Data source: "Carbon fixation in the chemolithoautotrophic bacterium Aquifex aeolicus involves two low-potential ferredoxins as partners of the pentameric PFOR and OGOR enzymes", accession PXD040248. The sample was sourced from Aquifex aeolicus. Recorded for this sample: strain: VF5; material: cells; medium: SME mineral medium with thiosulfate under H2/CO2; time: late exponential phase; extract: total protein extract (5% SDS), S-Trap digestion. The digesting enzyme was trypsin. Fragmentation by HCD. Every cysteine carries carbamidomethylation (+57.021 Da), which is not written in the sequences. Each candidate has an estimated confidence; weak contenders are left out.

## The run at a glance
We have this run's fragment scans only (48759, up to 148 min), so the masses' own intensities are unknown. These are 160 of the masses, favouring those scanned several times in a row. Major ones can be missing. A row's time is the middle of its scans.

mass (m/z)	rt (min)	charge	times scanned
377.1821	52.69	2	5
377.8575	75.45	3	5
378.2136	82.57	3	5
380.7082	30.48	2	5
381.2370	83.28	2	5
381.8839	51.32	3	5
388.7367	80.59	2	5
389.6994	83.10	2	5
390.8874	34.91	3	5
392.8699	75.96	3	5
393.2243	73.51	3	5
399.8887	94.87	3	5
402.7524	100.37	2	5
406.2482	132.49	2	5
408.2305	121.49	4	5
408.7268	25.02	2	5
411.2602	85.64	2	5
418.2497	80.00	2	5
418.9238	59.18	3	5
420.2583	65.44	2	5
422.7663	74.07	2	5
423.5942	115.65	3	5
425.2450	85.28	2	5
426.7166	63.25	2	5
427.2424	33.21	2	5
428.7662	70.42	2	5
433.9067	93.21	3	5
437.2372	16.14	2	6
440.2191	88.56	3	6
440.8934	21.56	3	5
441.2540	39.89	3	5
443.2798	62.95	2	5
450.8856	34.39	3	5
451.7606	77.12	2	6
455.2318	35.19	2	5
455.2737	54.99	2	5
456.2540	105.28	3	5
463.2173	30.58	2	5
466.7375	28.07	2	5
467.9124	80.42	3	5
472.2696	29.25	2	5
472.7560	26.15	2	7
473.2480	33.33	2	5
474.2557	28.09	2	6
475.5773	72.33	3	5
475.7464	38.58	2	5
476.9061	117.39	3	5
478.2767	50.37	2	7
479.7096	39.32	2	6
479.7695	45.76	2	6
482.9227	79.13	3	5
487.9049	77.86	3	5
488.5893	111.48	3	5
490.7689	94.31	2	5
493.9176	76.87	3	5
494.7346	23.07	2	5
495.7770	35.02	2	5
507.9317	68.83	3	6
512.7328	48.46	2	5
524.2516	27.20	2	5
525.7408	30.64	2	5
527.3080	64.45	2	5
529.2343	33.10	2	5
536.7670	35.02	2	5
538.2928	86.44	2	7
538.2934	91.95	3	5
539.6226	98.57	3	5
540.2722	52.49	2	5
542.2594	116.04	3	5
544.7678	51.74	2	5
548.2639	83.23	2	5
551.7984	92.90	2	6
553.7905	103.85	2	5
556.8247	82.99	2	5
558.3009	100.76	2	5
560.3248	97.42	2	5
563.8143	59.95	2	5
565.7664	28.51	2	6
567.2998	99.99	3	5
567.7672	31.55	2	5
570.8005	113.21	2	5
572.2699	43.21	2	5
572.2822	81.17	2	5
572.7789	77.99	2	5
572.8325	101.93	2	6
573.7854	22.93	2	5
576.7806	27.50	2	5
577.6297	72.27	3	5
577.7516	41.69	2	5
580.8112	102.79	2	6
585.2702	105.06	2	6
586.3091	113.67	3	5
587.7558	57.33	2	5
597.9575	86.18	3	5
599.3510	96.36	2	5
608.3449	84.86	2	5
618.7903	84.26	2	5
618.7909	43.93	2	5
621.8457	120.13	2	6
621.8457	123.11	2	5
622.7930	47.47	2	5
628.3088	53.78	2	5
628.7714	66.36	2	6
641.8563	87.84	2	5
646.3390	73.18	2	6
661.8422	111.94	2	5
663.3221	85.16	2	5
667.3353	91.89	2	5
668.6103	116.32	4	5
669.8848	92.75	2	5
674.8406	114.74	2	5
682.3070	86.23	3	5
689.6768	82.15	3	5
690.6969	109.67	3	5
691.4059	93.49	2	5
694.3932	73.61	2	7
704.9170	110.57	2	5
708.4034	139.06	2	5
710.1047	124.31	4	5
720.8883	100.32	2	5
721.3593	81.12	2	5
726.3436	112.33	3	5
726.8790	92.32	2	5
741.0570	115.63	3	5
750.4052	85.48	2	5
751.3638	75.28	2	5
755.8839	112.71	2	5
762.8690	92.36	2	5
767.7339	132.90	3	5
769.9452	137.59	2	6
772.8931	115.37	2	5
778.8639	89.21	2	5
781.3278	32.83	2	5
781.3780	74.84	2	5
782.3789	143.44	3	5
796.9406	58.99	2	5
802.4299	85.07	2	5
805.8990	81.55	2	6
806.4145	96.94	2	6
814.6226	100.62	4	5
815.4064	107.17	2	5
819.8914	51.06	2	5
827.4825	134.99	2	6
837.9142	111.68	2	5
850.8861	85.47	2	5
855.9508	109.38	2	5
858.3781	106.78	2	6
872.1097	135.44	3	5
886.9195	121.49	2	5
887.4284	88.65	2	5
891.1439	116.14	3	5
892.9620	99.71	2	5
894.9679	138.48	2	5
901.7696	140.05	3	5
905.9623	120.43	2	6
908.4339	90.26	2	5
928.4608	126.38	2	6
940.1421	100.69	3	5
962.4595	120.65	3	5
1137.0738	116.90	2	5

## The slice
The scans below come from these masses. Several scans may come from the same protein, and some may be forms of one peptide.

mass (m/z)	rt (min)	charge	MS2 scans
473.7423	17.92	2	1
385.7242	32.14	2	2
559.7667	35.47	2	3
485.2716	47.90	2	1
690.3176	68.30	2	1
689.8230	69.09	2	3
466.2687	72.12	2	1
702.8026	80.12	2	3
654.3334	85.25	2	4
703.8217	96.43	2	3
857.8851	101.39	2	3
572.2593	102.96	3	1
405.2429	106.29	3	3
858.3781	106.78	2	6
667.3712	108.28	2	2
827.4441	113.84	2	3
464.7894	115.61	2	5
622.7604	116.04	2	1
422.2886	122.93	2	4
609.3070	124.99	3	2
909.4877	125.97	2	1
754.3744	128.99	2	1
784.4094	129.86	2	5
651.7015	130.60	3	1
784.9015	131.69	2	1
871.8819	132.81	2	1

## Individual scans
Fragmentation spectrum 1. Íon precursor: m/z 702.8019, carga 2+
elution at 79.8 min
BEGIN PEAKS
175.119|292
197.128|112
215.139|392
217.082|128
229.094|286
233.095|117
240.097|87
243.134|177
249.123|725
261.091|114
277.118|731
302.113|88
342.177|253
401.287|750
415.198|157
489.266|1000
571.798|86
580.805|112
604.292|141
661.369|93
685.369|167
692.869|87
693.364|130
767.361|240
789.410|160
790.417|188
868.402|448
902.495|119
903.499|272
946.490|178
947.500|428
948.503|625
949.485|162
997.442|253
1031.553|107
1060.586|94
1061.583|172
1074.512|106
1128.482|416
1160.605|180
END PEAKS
Interpreted peaks: 489.266 (y5), 604.292 (y6), 767.361 (y7), 868.402 (y8), 997.442 (y9), 1128.482 (y10), 277.118 (b2), 249.123 (a2)
Rank 1: FEMETYDPSTGK
Estimated probability: 0.99

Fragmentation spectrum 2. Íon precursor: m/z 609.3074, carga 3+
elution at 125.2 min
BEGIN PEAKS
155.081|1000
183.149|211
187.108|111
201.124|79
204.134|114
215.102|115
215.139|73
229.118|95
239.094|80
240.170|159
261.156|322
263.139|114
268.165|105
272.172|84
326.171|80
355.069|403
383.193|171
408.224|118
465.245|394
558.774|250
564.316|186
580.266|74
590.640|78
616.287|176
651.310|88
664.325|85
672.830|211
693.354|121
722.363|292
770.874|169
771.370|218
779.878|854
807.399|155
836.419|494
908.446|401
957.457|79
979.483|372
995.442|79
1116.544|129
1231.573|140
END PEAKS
Interpreted peaks: 204.134 (y2), 261.156 (y3), 408.224 (y4), 465.245 (y5), 564.316 (y6), 693.354 (y7), 807.399 (y8), 908.446 (y9), 979.483 (y10), 1116.544 (y11), 558.774 (y11²⁺), 1231.573 (y12), 616.287 (y12²⁺), 672.830 (y13²⁺), 722.363 (y14²⁺), 779.878 (y15²⁺), 836.419 (y16²⁺), 155.081 (b2), 268.165 (b3), 383.193 (b4), 187.108 (y2-NH3), 770.874 (y15-H2O²⁺), 771.370 (y15-NH3²⁺), 240.170 (a3), 201.124 (int(ID-CO)), 215.102 (int(DV)), 229.118 (int(ID)), 326.171 (int(PID))
Rank 1: GPIDVLDHATNEVGFGGK
Estimated probability: 0.99

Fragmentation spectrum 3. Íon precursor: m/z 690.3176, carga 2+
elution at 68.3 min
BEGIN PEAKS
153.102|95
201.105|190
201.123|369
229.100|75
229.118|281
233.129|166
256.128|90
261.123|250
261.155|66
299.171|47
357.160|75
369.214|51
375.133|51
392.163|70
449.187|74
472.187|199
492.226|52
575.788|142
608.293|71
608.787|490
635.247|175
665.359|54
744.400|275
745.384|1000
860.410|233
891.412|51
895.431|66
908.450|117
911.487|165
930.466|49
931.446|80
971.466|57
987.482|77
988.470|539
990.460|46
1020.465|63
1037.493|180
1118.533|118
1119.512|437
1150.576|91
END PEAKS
Interpreted peaks: 745.384 (y7), 860.410 (y8), 931.446 (y9), 988.470 (y10), 1119.512 (y11), 608.787 (y12²⁺), 261.123 (b2), 392.163 (b3), 449.187 (b4), 635.247 (b6), 233.129 (a2), 201.105 (int(PM-CO)), 201.123 (int(Q[Deamidated]V-CO)), 229.100 (int(PM)), 229.118 (int(Q[Deamidated]V)), 256.128 (int(PTG)), 357.160 (int(PMGA)), 375.133 (int(MGAD)), 472.187 (int(PMGAD))
Rank 1: YPMGADPTGQ[Deamidated]VSR
Estimated probability: 0.90

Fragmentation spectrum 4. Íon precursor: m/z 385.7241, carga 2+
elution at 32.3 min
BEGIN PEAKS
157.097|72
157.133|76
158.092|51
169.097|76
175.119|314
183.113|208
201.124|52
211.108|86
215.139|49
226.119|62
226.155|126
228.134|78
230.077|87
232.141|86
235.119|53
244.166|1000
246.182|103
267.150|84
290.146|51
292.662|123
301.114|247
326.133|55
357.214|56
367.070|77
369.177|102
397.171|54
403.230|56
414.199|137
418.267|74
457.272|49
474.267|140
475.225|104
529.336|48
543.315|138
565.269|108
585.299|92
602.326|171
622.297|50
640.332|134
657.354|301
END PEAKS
Interpreted peaks: 244.166 (y2), 543.315 (y5), 657.354 (y6), 228.134 (b2), 414.199 (b4), 226.155 (y2-H2O), 640.332 (y6-NH3), 211.108 (b2-NH3), 326.133 (b3-NH3), 397.171 (b4-NH3), 301.114 (int(NDA))
Rank 1: LNDAIPK
Estimated probability: 0.99

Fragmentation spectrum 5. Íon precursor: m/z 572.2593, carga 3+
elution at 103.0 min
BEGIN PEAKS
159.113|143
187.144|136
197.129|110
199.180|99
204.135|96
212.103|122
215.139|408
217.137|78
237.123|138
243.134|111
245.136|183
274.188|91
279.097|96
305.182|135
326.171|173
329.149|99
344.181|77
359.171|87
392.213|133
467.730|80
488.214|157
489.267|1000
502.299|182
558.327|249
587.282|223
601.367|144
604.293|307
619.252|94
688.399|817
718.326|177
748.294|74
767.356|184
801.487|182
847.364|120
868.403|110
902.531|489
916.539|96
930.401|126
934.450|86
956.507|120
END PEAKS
Compared with scan 1, this peptide measures about 310.17 Da heavier. The peaks in common include that scan's y5, y6, y7 and y8. Moved by the same mass: that scan's b2 to 587.282 (b5 here).
Interpreted peaks: 204.135 (y2), 305.182 (y3), 392.213 (y4), 489.267 (y5), 245.136 (y5²⁺), 604.293 (y6), 767.356 (y7), 868.403 (y8), 197.129 (b2), 587.282 (b5), 718.326 (b6), 847.364 (b7), 930.401 (b8-H2O), 359.171 (int(PNF)), 488.214 (int(PNFE)), 619.252 (int(PNFEM)), 748.294 (int(PNFEME))
Rank 1: VPNFEMETYDPSTGK
Estimated probability: 0.99
Probably co-isolated: EITISVVEVR, charge 2, m/z 572.83; its peaks: 243.134 (b2), 274.188 (y2), 344.181 (b3), 502.299 (y4), 601.367 (y5), 688.399 (y6), 801.487 (y7), 902.531 (y8)

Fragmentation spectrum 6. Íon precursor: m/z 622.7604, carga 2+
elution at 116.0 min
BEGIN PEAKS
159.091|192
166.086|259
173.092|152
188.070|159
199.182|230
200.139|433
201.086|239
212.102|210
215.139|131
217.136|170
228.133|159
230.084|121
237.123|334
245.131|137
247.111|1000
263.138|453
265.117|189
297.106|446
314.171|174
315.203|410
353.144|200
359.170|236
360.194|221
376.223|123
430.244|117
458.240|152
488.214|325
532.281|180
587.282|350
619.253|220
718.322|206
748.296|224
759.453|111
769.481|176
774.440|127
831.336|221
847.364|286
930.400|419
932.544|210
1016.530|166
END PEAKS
Compared with scan 5, this peptide measures about 470.25 Da lighter. Shared peaks include scan 5's b5, b6 and b7. Moved by the same mass: scan 5's y7 to 297.106 (y2 here).
Interpreted peaks: 297.106 (y2), 458.240 (b4), 587.282 (b5), 718.322 (b6), 847.364 (b7), 930.400 (b8-H2O), 430.244 (a4)
Rank 1: VPNFEMETYD
Estimated probability: 0.99

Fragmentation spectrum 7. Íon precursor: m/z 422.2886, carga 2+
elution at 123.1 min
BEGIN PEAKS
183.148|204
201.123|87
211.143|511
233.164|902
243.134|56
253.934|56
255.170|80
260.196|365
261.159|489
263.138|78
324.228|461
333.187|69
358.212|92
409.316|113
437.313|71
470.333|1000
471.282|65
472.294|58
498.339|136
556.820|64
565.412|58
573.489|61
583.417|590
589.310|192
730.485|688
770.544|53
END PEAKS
Interpreted peaks: 260.196 (y2), 470.333 (y4), 583.417 (y5), 730.485 (y6), 261.159 (b2), 233.164 (a2), 183.148 (int(LP-CO)), 211.143 (int(LP)), 324.228 (int(LPL)), 358.212 (int(FLP)), 437.313 (int(LPLI))
Rank 1: IFLPLIK
Estimated probability: 0.98

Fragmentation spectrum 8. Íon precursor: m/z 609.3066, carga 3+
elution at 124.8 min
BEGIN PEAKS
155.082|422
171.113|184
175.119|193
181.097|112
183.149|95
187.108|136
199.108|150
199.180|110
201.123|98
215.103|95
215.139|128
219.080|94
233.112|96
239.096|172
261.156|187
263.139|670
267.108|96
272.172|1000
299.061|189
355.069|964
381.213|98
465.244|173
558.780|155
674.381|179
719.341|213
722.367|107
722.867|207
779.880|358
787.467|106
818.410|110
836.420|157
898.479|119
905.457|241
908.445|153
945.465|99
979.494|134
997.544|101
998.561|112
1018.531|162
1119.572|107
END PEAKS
Same precursor as scan 2 and at about the same time. Shared peaks include scan 2's y3, y5, y9, y10, y11²⁺, y14²⁺, y15²⁺ and y16²⁺.
Interpreted peaks: 261.156 (y3), 465.244 (y5), 908.445 (y9), 979.494 (y10), 558.780 (y11²⁺), 722.367 (y14²⁺), 779.880 (y15²⁺), 836.420 (y16²⁺), 155.082 (b2), 187.108 (y2-NH3)
Rank 1: GPIDVLDHATNEVGFGGK
Estimated probability: 0.90

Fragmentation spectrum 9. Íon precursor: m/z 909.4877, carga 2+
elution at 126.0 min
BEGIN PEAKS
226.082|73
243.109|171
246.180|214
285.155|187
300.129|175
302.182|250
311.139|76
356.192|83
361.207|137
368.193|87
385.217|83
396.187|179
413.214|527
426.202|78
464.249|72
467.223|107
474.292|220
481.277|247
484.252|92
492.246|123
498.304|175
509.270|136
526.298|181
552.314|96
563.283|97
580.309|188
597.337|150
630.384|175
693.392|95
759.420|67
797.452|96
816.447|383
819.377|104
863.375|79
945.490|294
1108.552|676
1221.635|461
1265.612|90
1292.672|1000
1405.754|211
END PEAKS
Interpreted peaks: 246.180 (y2), 361.207 (y3), 474.292 (y4), 630.384 (y6), 759.420 (y7), 816.447 (y8), 945.490 (y9), 1108.552 (y10), 1221.635 (y11), 1292.672 (y12), 1405.754 (y13), 285.155 (b3), 413.214 (b4), 526.298 (b5), 597.337 (b6), 396.187 (b4-NH3), 509.270 (b5-NH3), 580.309 (b6-NH3), 693.392 (b7-NH3), 385.217 (a4), 498.304 (a5), 243.109 (int(NQ)), 300.129 (int(GNQ)), 356.192 (int(NQI))
Rank 1: LGNQIALYEGEGVIDVK
Estimated probability: 0.99

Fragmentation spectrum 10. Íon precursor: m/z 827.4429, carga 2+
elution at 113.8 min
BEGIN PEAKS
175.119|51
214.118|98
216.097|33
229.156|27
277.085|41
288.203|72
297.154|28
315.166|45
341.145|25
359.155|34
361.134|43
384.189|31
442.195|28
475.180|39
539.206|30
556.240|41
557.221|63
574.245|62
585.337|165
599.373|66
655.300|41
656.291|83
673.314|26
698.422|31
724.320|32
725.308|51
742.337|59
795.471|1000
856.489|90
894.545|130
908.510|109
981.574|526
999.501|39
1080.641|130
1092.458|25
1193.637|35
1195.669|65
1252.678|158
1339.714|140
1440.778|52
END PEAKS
Interpreted peaks: 175.119 (y1), 288.203 (y2), 585.337 (y5), 698.422 (y6), 795.471 (y7), 894.545 (y8), 981.574 (y9), 1080.641 (y10), 1195.669 (y11), 1252.678 (y12), 1339.714 (y13), 1440.778 (y14), 214.118 (b2), 315.166 (b3), 574.245 (b6), 673.314 (b7), 297.154 (b3-H2O), 384.189 (b4-H2O), 442.195 (b5-NH3), 556.240 (b6-H2O), 557.221 (b6-NH3), 655.300 (b7-H2O), 656.291 (b7-NH3), 742.337 (b8-H2O), 216.097 (int(NT)), 359.155 (int(SGDV)), 361.134 (int(TSGD))
Rank 1: VNTSGDVSVPLPAELR
Estimated probability: 0.99

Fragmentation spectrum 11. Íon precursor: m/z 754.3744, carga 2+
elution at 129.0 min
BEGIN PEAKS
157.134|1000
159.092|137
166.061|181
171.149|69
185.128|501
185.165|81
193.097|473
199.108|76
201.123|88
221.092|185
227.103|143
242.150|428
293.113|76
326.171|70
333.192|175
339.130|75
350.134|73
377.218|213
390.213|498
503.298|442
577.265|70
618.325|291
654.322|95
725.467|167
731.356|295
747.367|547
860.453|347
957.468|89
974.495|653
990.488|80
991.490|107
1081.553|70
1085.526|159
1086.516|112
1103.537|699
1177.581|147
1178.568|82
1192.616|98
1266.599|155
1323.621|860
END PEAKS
Interpreted peaks: 333.192 (y2), 390.213 (y3), 503.298 (y4), 618.325 (y5), 747.367 (y6), 860.453 (y7), 974.495 (y8), 1103.537 (y9), 1266.599 (y10), 1323.621 (y11), 185.128 (b2), 242.150 (b3), 957.468 (y8-NH3), 1085.526 (y9-H2O), 1086.516 (y9-NH3), 157.134 (a2), 193.097 (int(GY-CO)), 221.092 (int(GY)), 293.113 (int(YE)), 350.134 (int(GYE)), 159.092 (imm W)
Rank 1: ALGYENLEDIGWK
Estimated probability: 0.99

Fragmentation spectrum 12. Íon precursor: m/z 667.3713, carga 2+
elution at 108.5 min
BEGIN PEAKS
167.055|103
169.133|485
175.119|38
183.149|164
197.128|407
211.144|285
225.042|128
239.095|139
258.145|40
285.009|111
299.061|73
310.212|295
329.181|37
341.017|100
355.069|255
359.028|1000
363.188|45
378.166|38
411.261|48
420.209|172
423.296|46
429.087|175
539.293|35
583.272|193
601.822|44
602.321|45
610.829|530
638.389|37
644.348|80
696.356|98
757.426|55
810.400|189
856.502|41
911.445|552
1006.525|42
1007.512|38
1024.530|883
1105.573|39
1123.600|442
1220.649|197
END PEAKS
Interpreted peaks: 363.188 (y3), 420.209 (y4), 583.272 (y5), 696.356 (y6), 810.400 (y7), 911.445 (y8), 1024.530 (y9), 1123.600 (y10), 1220.649 (y11), 610.829 (y11²⁺), 211.144 (b2), 310.212 (b3), 423.296 (b4), 638.389 (b6), 258.145 (y2-H2O), 1006.525 (y9-H2O), 1007.512 (y9-NH3), 601.822 (y11-H2O²⁺), 602.321 (y11-NH3²⁺), 183.149 (a2), 169.133 (int(PV-CO)), 197.128 (int(PV)), 329.181 (int(LTN)), 411.261 (int(PVLT))
Rank 1: IPVLTNLYGSEK
Estimated probability: 0.99

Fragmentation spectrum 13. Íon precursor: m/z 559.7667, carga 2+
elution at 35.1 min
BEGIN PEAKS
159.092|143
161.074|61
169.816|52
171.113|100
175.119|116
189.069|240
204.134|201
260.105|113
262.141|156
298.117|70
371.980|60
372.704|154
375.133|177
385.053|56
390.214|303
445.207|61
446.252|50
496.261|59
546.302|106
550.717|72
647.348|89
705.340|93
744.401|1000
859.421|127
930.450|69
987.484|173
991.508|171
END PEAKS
Interpreted peaks: 175.119 (y1), 546.302 (y5), 647.348 (y6), 744.401 (y7), 372.704 (y7²⁺), 859.421 (y8), 987.484 (y10), 189.069 (b2), 260.105 (b3), 375.133 (b4), 161.074 (a2)
Rank 1: MGADPTGQVSR
Estimated probability: 0.99

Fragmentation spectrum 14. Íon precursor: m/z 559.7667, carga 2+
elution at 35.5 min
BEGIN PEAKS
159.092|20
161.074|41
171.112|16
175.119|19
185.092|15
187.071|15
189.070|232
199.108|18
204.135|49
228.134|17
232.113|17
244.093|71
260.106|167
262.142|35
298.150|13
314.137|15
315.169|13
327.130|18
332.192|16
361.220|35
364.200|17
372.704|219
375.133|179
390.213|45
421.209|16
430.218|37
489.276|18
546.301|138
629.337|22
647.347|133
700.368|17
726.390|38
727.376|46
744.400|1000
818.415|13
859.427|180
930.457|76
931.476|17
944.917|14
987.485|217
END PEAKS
Same precursor as scan 13 and at about the same time. Shared peaks include that scan's b4, y1, y5, y6, y7, y7²⁺, y8 and y10.
Interpreted peaks: 175.119 (y1), 361.220 (y3), 489.276 (y4), 546.301 (y5), 647.347 (y6), 744.400 (y7), 372.704 (y7²⁺), 859.427 (y8), 430.218 (y8²⁺), 930.457 (y9), 987.485 (y10), 189.070 (b2), 260.106 (b3), 375.133 (b4), 629.337 (y6-H2O), 315.169 (y6-H2O²⁺), 726.390 (y7-H2O), 727.376 (y7-NH3), 421.209 (y8-H2O²⁺), 161.074 (a2), 232.113 (a3), 171.112 (int(PT-CO)), 187.071 (int(AD)), 199.108 (int(PT)), 228.134 (int(QV)), 244.093 (int(GAD)), 314.137 (int(DPT))
Rank 1: MGADPTGQVSR
Estimated probability: 0.99

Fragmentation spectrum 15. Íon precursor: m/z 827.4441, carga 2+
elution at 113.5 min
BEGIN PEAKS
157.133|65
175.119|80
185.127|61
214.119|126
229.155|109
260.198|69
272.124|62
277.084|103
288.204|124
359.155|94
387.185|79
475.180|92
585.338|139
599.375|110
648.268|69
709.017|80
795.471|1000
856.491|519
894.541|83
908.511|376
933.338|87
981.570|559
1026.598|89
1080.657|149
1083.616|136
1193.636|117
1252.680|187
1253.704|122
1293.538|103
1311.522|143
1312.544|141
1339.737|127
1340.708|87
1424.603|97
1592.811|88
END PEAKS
The same precursor as scan 10 and at about the same time. Shared peaks include that scan's y2, y5, y7, y8, y9, y10, y12 and y13.
Interpreted peaks: 175.119 (y1), 288.204 (y2), 585.338 (y5), 795.471 (y7), 894.541 (y8), 981.570 (y9), 1080.657 (y10), 1252.680 (y12), 1339.737 (y13), 214.119 (b2), 272.124 (int(GDV)), 359.155 (int(SGDV))
Rank 1: VNTSGDVSVPLPAELR
Estimated probability: 0.99

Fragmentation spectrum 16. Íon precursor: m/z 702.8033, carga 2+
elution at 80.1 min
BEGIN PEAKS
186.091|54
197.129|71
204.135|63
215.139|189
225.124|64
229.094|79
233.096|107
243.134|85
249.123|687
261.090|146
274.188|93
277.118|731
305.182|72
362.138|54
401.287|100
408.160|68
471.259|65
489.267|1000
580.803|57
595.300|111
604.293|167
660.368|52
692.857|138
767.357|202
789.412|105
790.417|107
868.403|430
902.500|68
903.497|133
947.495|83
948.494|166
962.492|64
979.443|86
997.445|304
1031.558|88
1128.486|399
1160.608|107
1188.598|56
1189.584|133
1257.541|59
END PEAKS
The same precursor as scan 1 and at about the same time. Recurring here: scan 1's b2, y5, y6, y7, y8, y9 and y10.
Interpreted peaks: 204.135 (y2), 305.182 (y3), 489.267 (y5), 604.293 (y6), 767.357 (y7), 868.403 (y8), 997.445 (y9), 1128.486 (y10), 1257.541 (y11), 277.118 (b2), 408.160 (b3), 471.259 (y5-H2O), 979.443 (y9-H2O), 249.123 (a2), 233.096 (int(EM-CO)), 261.090 (int(EM)), 362.138 (int(MET))
Rank 1: FEMETYDPSTGK
Estimated probability: 0.99

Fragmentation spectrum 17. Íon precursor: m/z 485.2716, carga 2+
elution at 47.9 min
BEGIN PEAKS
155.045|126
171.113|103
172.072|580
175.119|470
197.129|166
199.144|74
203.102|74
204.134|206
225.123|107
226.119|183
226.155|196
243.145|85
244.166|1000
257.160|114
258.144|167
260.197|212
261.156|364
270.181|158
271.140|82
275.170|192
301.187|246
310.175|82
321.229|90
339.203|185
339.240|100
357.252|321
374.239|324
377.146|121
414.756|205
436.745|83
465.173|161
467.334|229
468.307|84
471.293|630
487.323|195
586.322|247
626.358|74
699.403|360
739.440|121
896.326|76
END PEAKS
Interpreted peaks: 275.170 (y2), 374.239 (y3), 471.293 (y4), 586.322 (y5), 699.403 (y6), 172.072 (b2), 271.140 (b3), 257.160 (y2-H2O), 258.144 (y2-NH3), 155.045 (b2-NH3), 243.145 (a3)
Rank 1: GNVLDPVQK
Estimated probability: 0.99

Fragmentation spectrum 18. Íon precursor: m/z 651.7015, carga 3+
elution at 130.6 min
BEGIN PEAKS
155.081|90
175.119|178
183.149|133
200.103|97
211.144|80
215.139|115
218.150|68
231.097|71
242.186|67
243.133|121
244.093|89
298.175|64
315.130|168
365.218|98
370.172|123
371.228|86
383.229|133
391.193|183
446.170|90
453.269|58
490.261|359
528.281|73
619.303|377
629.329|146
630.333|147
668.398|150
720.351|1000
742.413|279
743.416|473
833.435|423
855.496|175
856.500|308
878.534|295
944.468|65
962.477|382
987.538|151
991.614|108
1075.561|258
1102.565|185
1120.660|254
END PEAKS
Interpreted peaks: 175.119 (y1), 391.193 (y3), 490.261 (y4), 619.303 (y5), 720.351 (y6), 833.435 (y7), 962.477 (y8), 1075.561 (y9), 743.416 (y13²⁺), 242.186 (b2), 371.228 (b3), 668.398 (b6), 383.229 (b7²⁺), 878.534 (b8), 991.614 (b9), 1120.660 (b10), 944.468 (y8-H2O), 183.149 (int(PL-CO)), 211.144 (int(PL)), 215.139 (int(IT)), 231.097 (int(TE)), 243.133 (int(LE)), 298.175 (int(PLS)), 453.269 (int(PILE))
Rank 1: IKEPLSPILEITEVTDR
Estimated probability: 0.99

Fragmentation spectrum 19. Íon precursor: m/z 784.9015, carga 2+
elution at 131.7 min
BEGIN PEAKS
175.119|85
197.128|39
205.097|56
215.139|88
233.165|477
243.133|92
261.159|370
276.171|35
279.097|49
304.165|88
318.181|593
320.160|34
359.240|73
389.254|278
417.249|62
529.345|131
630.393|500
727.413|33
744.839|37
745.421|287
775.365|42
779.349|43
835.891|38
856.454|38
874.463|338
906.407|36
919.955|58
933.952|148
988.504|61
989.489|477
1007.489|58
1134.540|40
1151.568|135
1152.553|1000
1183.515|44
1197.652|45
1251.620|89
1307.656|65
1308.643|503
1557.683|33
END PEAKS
Interpreted peaks: 175.119 (y1), 359.240 (y3), 529.345 (y5), 630.393 (y6), 745.421 (y7), 874.463 (y8), 989.489 (y9), 1152.553 (y10), 1251.620 (y11), 1308.643 (y12), 261.159 (b2), 318.181 (b3), 417.249 (b4), 727.413 (y7-H2O), 856.454 (y8-H2O), 1134.540 (y10-H2O), 233.165 (a2), 389.254 (a4), 205.097 (int(FG)), 279.097 (int(YD)), 304.165 (int(FGV)), 320.160 (int(GVY))
Rank 1: LFGVYDEN[Deamidated]TGLALR
Estimated probability: 0.99

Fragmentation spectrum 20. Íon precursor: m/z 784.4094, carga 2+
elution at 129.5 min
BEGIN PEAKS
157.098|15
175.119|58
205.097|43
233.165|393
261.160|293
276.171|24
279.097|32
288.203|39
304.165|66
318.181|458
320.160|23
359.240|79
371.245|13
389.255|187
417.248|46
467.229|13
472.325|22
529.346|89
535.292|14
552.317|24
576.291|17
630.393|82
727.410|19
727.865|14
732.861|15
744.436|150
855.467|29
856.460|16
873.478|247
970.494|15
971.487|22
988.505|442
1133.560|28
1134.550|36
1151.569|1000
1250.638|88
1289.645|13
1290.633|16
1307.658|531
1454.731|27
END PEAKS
Compared with scan 19, the neutral mass is about 0.98 Da lighter. The peaks in common include scan 19's b2, b3, b4, y1, y3, y5 and y6. Shifted by that mass: that scan's y7 to 744.436, y8 to 873.478, y9 to 988.505, y10 to 1151.569, y11 to 1250.638.
Interpreted peaks: 175.119 (y1), 288.203 (y2), 359.240 (y3), 472.325 (y4), 529.346 (y5), 630.393 (y6), 744.436 (y7), 873.478 (y8), 988.505 (y9), 1151.569 (y10), 576.291 (y10²⁺), 1250.638 (y11), 1307.658 (y12), 1454.731 (y13), 727.865 (y13²⁺), 261.160 (b2), 318.181 (b3), 417.248 (b4), 727.410 (y7-NH3), 855.467 (y8-H2O), 856.460 (y8-NH3), 970.494 (y9-H2O), 971.487 (y9-NH3), 1133.560 (y10-H2O), 1134.550 (y10-NH3), 1289.645 (y12-H2O), 1290.633 (y12-NH3), 233.165 (a2), 389.255 (a4), 157.098 (int(GV)), 205.097 (int(FG)), 279.097 (int(YD)), 304.165 (int(FGV)), 320.160 (int(GVY)), 467.229 (int(FGVY))
Rank 1: LFGVYDENTGLALR
Estimated probability: 0.99

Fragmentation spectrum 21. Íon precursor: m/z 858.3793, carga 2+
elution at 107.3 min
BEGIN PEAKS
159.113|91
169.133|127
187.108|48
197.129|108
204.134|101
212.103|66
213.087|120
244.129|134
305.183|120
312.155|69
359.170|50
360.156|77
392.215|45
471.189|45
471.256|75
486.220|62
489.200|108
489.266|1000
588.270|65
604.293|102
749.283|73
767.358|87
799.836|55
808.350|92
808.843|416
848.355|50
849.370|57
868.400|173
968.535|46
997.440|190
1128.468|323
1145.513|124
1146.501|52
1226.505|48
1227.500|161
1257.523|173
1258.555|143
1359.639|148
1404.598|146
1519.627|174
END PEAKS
Relative to scan 5, the neutral mass is about 0.99 Da heavier. Shared peaks include that scan's b2, y2, y3, y4, y5, y6, y7 and y8. Shifted by that mass: that scan's b5 to 588.270, b7 to 848.355.
Interpreted peaks: 204.134 (y2), 305.183 (y3), 392.215 (y4), 489.266 (y5), 604.293 (y6), 767.358 (y7), 868.400 (y8), 997.440 (y9), 1128.468 (y10), 1257.523 (y11), 1404.598 (y12), 1519.627 (y13), 808.843 (y14²⁺), 197.129 (b2), 312.155 (b3), 588.270 (b5), 848.355 (b7), 1227.500 (b10), 187.108 (y2-NH3), 471.256 (y5-H2O), 799.836 (y14-H2O²⁺), 169.133 (a2), 849.370 (precursor-H2O²⁺), 213.087 (int(PN[Deamidated])), 360.156 (int(PN[Deamidated]F)), 489.200 (int(PN[Deamidated]FE)), 749.283 (int(PN[Deamidated]FEME))
Rank 1: VPN[Deamidated]FEMETYDPSTGK
Estimated probability: 0.99

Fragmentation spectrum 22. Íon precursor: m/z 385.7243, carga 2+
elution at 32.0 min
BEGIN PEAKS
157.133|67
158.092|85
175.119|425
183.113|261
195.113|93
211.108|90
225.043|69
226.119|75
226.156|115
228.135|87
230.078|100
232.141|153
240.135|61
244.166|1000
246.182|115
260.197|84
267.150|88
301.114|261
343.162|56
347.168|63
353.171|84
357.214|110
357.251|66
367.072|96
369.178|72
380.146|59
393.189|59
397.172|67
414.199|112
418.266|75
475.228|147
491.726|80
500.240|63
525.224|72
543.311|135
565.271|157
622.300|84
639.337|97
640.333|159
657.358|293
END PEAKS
Same precursor as scan 4 and at about the same time. The peaks in common include scan 4's b2, b4, y2, y5 and y6.
Interpreted peaks: 244.166 (y2), 357.251 (y3), 543.311 (y5), 657.358 (y6), 228.135 (b2), 343.162 (b3), 414.199 (b4), 226.156 (y2-H2O), 640.333 (y6-NH3), 211.108 (b2-NH3), 397.172 (b4-NH3), 301.114 (int(NDA))
Rank 1: LNDAIPK
Estimated probability: 0.99

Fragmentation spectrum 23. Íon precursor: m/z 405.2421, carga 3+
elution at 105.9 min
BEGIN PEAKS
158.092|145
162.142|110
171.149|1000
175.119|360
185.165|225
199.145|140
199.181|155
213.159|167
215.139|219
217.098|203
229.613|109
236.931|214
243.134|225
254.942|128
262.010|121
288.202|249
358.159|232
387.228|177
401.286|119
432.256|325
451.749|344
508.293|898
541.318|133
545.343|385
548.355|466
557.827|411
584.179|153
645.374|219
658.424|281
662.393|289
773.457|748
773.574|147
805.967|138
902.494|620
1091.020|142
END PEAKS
Interpreted peaks: 175.119 (y1), 432.256 (y3), 545.343 (y4), 658.424 (y5), 773.457 (y6), 387.228 (y6²⁺), 902.494 (y7), 451.749 (y7²⁺), 508.293 (y8²⁺), 557.827 (y9²⁺), 199.145 (b2), 158.092 (y1-NH3), 171.149 (a2), 185.165 (int(VL-CO)), 213.159 (int(VL)), 215.139 (int(LE-CO)), 243.134 (int(LE)), 358.159 (int(LED))
Rank 1: VVLEDLLKER
Estimated probability: 0.99

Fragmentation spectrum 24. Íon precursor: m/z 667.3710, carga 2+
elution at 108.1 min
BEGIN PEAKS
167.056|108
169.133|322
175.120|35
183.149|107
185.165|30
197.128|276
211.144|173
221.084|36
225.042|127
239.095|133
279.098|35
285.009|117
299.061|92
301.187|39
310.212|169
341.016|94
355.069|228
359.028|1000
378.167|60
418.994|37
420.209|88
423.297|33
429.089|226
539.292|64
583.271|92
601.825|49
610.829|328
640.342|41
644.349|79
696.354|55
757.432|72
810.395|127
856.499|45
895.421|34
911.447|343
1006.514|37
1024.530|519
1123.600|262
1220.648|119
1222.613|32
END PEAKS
Same precursor as scan 12 and at about the same time. The peaks in common include scan 12's y5, y6, y7, y8, y9, y10, y11 and y11²⁺.
Interpreted peaks: 420.209 (y4), 583.271 (y5), 696.354 (y6), 810.395 (y7), 911.447 (y8), 1024.530 (y9), 1123.600 (y10), 1220.648 (y11), 610.829 (y11²⁺), 211.144 (b2), 310.212 (b3), 423.297 (b4), 1006.514 (y9-H2O), 601.825 (y11-H2O²⁺), 183.149 (a2), 169.133 (int(PV-CO)), 197.128 (int(PV))
Rank 1: IPVLTNLYGSEK
Estimated probability: 0.99

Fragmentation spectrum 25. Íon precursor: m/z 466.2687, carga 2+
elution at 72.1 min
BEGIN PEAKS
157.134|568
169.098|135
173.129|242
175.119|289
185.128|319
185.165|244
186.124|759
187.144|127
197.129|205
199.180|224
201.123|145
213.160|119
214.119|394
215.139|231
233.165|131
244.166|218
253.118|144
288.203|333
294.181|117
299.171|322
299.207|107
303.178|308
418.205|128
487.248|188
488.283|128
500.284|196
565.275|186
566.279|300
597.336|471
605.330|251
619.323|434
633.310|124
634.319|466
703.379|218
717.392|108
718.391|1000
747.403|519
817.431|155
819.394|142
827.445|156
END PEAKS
Interpreted peaks: 244.166 (y2), 487.248 (y4), 634.319 (y5), 747.403 (y6), 185.128 (b2), 157.134 (a2)
Rank 1: ALLFENPK
Estimated probability: 0.90

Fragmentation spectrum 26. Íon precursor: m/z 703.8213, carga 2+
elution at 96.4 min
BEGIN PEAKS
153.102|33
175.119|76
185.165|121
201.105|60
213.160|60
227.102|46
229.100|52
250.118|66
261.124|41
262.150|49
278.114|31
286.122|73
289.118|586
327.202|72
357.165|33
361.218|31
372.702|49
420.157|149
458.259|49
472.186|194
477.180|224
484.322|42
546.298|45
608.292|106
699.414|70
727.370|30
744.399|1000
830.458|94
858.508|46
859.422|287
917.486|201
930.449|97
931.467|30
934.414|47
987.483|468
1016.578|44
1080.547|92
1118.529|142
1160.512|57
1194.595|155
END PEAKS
Compared with scan 13, this peptide measures about 288.11 Da heavier. The peaks in common include scan 13's y1, y5, y7, y7²⁺, y8 and y10. Shifted by that mass: scan 13's b2 to 477.180 (b4 here).
Interpreted peaks: 175.119 (y1), 262.150 (y2), 361.218 (y3), 546.298 (y5), 744.399 (y7), 372.702 (y7²⁺), 859.422 (y8), 987.483 (y10), 1118.529 (y11), 608.292 (y12²⁺), 289.118 (b2), 420.157 (b3), 477.180 (b4), 727.370 (y7-NH3), 261.124 (a2), 201.105 (int(PM-CO)), 229.100 (int(PM)), 286.122 (int(PMG)), 472.186 (int(PMGAD))
Rank 1: [Formyl]-YPMGADPTGQVSR
Estimated probability: 0.90

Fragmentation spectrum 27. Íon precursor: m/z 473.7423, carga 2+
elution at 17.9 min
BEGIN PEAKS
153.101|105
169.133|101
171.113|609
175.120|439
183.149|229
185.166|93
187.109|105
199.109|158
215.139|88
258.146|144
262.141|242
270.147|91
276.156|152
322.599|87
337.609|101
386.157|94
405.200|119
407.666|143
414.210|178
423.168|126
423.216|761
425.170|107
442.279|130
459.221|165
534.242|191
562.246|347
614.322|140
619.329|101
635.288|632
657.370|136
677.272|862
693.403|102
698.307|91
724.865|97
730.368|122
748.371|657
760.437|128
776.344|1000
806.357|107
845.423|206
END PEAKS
Interpreted peaks: 276.156 (y2), 405.200 (y3), 534.242 (y4), 635.288 (y5), 748.371 (y6), 845.423 (y7), 423.216 (y7²⁺), 199.109 (b2), 258.146 (y2-H2O), 730.368 (y6-H2O), 414.210 (y7-H2O²⁺), 171.113 (a2), 215.139 (int(LT))
Rank 1: TPLTEEEK
Estimated probability: 0.99

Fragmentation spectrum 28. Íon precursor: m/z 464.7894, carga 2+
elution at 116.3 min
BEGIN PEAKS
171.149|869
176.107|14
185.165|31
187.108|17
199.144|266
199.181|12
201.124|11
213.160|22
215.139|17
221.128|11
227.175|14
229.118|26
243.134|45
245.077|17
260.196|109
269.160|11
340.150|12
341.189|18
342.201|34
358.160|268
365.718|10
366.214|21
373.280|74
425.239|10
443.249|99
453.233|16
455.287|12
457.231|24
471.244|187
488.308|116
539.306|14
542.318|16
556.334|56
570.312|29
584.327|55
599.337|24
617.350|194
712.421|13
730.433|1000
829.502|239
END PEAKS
Compared with scan 23, the neutral mass is about 285.14 Da lighter. The peaks in common include that scan's b2. Moved by the same mass, divided by the ion's charge: that scan's y4 to 260.196 (y2 here), y5 to 373.280 (y3 here), y6 to 488.308 (y4 here), y7 to 617.350 (y5 here), y8²⁺ to 365.718 (y6²⁺ here).
Interpreted peaks: 260.196 (y2), 373.280 (y3), 488.308 (y4), 617.350 (y5), 730.433 (y6), 365.718 (y6²⁺), 829.502 (y7), 199.144 (b2), 599.337 (y5-H2O), 712.421 (y6-H2O), 171.149 (a2), 185.165 (int(VL-CO)), 199.181 (int(LL-CO)), 201.124 (int(DL-CO)), 213.160 (int(VL)), 215.139 (int(LE-CO)), 227.175 (int(LL)), 229.118 (int(DL)), 243.134 (int(LE)), 245.077 (int(ED)), 340.150 (int(LED-H2O)), 342.201 (int(VLE)), 358.160 (int(LED)), 457.231 (int(VLED)), 471.244 (int(LEDL))
Rank 1: VVLEDLLK
Estimated probability: 0.99

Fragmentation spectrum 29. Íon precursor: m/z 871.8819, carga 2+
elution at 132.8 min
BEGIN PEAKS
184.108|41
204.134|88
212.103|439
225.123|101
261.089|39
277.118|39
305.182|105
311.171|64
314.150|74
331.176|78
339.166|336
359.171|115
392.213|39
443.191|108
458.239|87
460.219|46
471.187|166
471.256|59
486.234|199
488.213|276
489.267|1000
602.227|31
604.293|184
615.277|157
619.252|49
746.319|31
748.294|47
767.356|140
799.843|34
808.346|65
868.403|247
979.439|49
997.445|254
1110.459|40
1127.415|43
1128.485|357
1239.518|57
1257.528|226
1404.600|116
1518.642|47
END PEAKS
Compared with scan 5, the neutral mass is about 27.99 Da heavier. The peaks in common include scan 5's y2, y3, y4, y5, y6, y7 and y8. Moved by the same mass: that scan's b2 to 225.123, b5 to 615.277, b6 to 746.319.
Interpreted peaks: 204.134 (y2), 305.182 (y3), 392.213 (y4), 489.267 (y5), 604.293 (y6), 767.356 (y7), 868.403 (y8), 997.445 (y9), 1128.485 (y10), 1257.528 (y11), 1404.600 (y12), 1518.642 (y13), 808.346 (y14²⁺), 225.123 (b2), 339.166 (b3), 486.234 (b4), 615.277 (b5), 746.319 (b6), 471.256 (y5-H2O), 979.439 (y9-H2O), 1239.518 (y11-H2O), 799.843 (y14-NH3²⁺), 311.171 (a3), 458.239 (a4), 184.108 (int(PN-CO)), 212.103 (int(PN)), 261.089 (int(EM)), 277.118 (int(FE)), 359.171 (int(PNF)), 488.213 (int(PNFE)), 619.252 (int(PNFEM)), 748.294 (int(PNFEME))
Rank 1: [Formyl]-VPNFEMETYDPSTGK
Estimated probability: 0.90

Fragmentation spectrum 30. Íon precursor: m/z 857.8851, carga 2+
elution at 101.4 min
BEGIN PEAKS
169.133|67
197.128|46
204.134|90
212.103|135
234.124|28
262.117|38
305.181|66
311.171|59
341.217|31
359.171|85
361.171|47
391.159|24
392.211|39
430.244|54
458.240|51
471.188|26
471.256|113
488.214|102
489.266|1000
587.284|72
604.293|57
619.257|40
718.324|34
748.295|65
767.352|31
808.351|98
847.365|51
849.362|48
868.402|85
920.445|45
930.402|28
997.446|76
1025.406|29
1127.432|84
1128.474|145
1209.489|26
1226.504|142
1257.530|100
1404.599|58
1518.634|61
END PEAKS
Same neutral mass as scan 5, at another charge, but 2 min earlier. Recurring here: scan 5's b7, y2, y3, y4, y5, y6, y7 and y8.
Interpreted peaks: 204.134 (y2), 305.181 (y3), 392.211 (y4), 489.266 (y5), 604.293 (y6), 767.352 (y7), 868.402 (y8), 997.446 (y9), 1257.530 (y11), 1404.599 (y12), 1518.634 (y13), 808.351 (y14²⁺), 197.128 (b2), 311.171 (b3), 458.240 (b4), 587.284 (b5), 718.324 (b6), 847.365 (b7), 1226.504 (b10), 471.256 (y5-H2O), 930.402 (b8-H2O), 169.133 (a2), 430.244 (a4), 212.103 (int(PN)), 234.124 (int(NF-CO)), 262.117 (int(NF)), 359.171 (int(PNF)), 391.159 (int(NFE)), 488.214 (int(PNFE)), 619.257 (int(PNFEM)), 748.295 (int(PNFEME))
Rank 1: VPNFEMETYDPSTGK
Estimated probability: 0.99

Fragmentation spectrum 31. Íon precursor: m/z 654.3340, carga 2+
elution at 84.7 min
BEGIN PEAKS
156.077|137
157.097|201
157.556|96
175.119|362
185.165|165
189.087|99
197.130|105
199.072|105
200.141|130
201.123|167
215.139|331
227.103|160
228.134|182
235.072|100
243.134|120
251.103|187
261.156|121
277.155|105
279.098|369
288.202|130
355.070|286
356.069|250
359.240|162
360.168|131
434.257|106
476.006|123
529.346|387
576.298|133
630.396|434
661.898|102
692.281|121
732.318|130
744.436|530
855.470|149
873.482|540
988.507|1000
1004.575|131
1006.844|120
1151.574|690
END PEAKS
Against scan 20, the neutral mass is about 260.15 Da lighter. The peaks in common include that scan's y3, y5, y6, y7, y8, y9, y10 and y10²⁺. Moved by the same mass: scan 20's b4 to 157.097 (b2 here).
Interpreted peaks: 175.119 (y1), 288.202 (y2), 359.240 (y3), 529.346 (y5), 630.396 (y6), 744.436 (y7), 873.482 (y8), 988.507 (y9), 1151.574 (y10), 576.298 (y10²⁺), 157.097 (b2), 855.470 (y8-H2O), 251.103 (int(YD-CO)), 279.098 (int(YD))
Rank 1: GVYDENTGLALR
Estimated probability: 0.99

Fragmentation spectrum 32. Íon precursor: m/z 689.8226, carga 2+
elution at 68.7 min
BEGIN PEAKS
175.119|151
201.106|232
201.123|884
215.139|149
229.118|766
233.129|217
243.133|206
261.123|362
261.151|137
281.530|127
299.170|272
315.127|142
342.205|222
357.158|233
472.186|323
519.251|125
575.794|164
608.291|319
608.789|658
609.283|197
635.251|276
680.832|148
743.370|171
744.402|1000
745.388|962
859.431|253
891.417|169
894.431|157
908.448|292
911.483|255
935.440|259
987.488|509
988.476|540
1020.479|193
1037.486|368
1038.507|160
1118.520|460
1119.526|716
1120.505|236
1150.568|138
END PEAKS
Against scan 3, the neutral mass is about 0.99 Da lighter. Recurring here: that scan's b2 and b6. Shifted by that mass, divided by the ion's charge: scan 3's y7 to 744.402, y8 to 859.431, y10 to 987.488, y11 to 1118.520, y12²⁺ to 608.291.
Interpreted peaks: 175.119 (y1), 744.402 (y7), 859.431 (y8), 987.488 (y10), 1118.520 (y11), 608.291 (y12²⁺), 261.123 (b2), 635.251 (b6), 233.129 (a2), 357.158 (int(PMGA)), 472.186 (int(PMGAD))
Rank 1: YPMGADPTGQVSR
Estimated probability: 0.99
Probably co-isolated: DLLENEKEFNK, charge 2, m/z 689.85; its peaks: 229.118 (b2), 342.205 (b3), 908.448 (y7), 1037.486 (y8), 1150.568 (y9)

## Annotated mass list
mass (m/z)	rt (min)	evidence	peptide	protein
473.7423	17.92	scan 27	TPLTEEEK	aq_1680
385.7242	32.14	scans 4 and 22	LNDAIPK	aq_1612
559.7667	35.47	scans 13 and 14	MGADPTGQVSR	ahpC1
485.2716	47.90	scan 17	GNVLDPVQK	Transporter (O67110)
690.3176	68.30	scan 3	YPMGADPTGQ[Deamidated]VSR	ahpC1
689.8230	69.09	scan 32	YPMGADPTGQVSR	ahpC1
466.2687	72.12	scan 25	ALLFENPK	aq_1612
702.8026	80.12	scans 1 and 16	FEMETYDPSTGK	ahpC1
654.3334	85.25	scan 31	GVYDENTGLALR	ahpC1
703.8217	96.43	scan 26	[Formyl]-YPMGADPTGQVSR	ahpC1
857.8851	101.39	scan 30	VPNFEMETYDPSTGK	ahpC1
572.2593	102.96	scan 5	VPNFEMETYDPSTGK	ahpC1
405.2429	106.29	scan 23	VVLEDLLKER	ahpC1
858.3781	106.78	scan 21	VPN[Deamidated]FEMETYDPSTGK	ahpC1
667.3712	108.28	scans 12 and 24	IPVLTNLYGSEK	aq_1612
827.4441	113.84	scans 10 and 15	VNTSGDVSVPLPAELR	Transporter (O67110)
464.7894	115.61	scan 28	VVLEDLLK	ahpC1
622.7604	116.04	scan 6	VPNFEMETYD	ahpC1
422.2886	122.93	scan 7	IFLPLIK	aq_1612
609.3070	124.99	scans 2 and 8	GPIDVLDHATNEVGFGGK	aq_1612
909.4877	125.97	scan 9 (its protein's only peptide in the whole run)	LGNQIALYEGEGVIDVK	dcd (rests on one peptide)
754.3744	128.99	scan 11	ALGYENLEDIGWK	aq_1612
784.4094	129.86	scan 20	LFGVYDENTGLALR	ahpC1
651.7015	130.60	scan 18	IKEPLSPILEITEVTDR	aq_1612
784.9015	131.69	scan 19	LFGVYDEN[Deamidated]TGLALR	ahpC1
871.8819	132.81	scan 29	[Formyl]-VPNFEMETYDPSTGK	ahpC1

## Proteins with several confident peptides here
- Scans 1, 3, 5, 6, 13, 14, 16, 19, 20, 21, 23, 26, 28, 29, 30, 31 and 32: 9 peptides of Alkyl hydroperoxide reductase C (ahpC1, O66779). These scans cover residues 22-36, 40-49 and 112-138 of its 211 residues.
- Scans 2, 4, 7, 8, 11, 12, 18, 22, 24 and 25: 7 peptides of Uncharacterized protein aq_1612 (aq_1612, O67542). These scans cover residues 24-40, 50-57, 61-72, 77-89, 115-121, 335-341 and 427-444 of its 486 residues.
- Scans 10, 15 and 17: 2 peptides of Transporter (aq_985, O67110). These scans cover residues 78-86 and 238-253 of its 403 residues.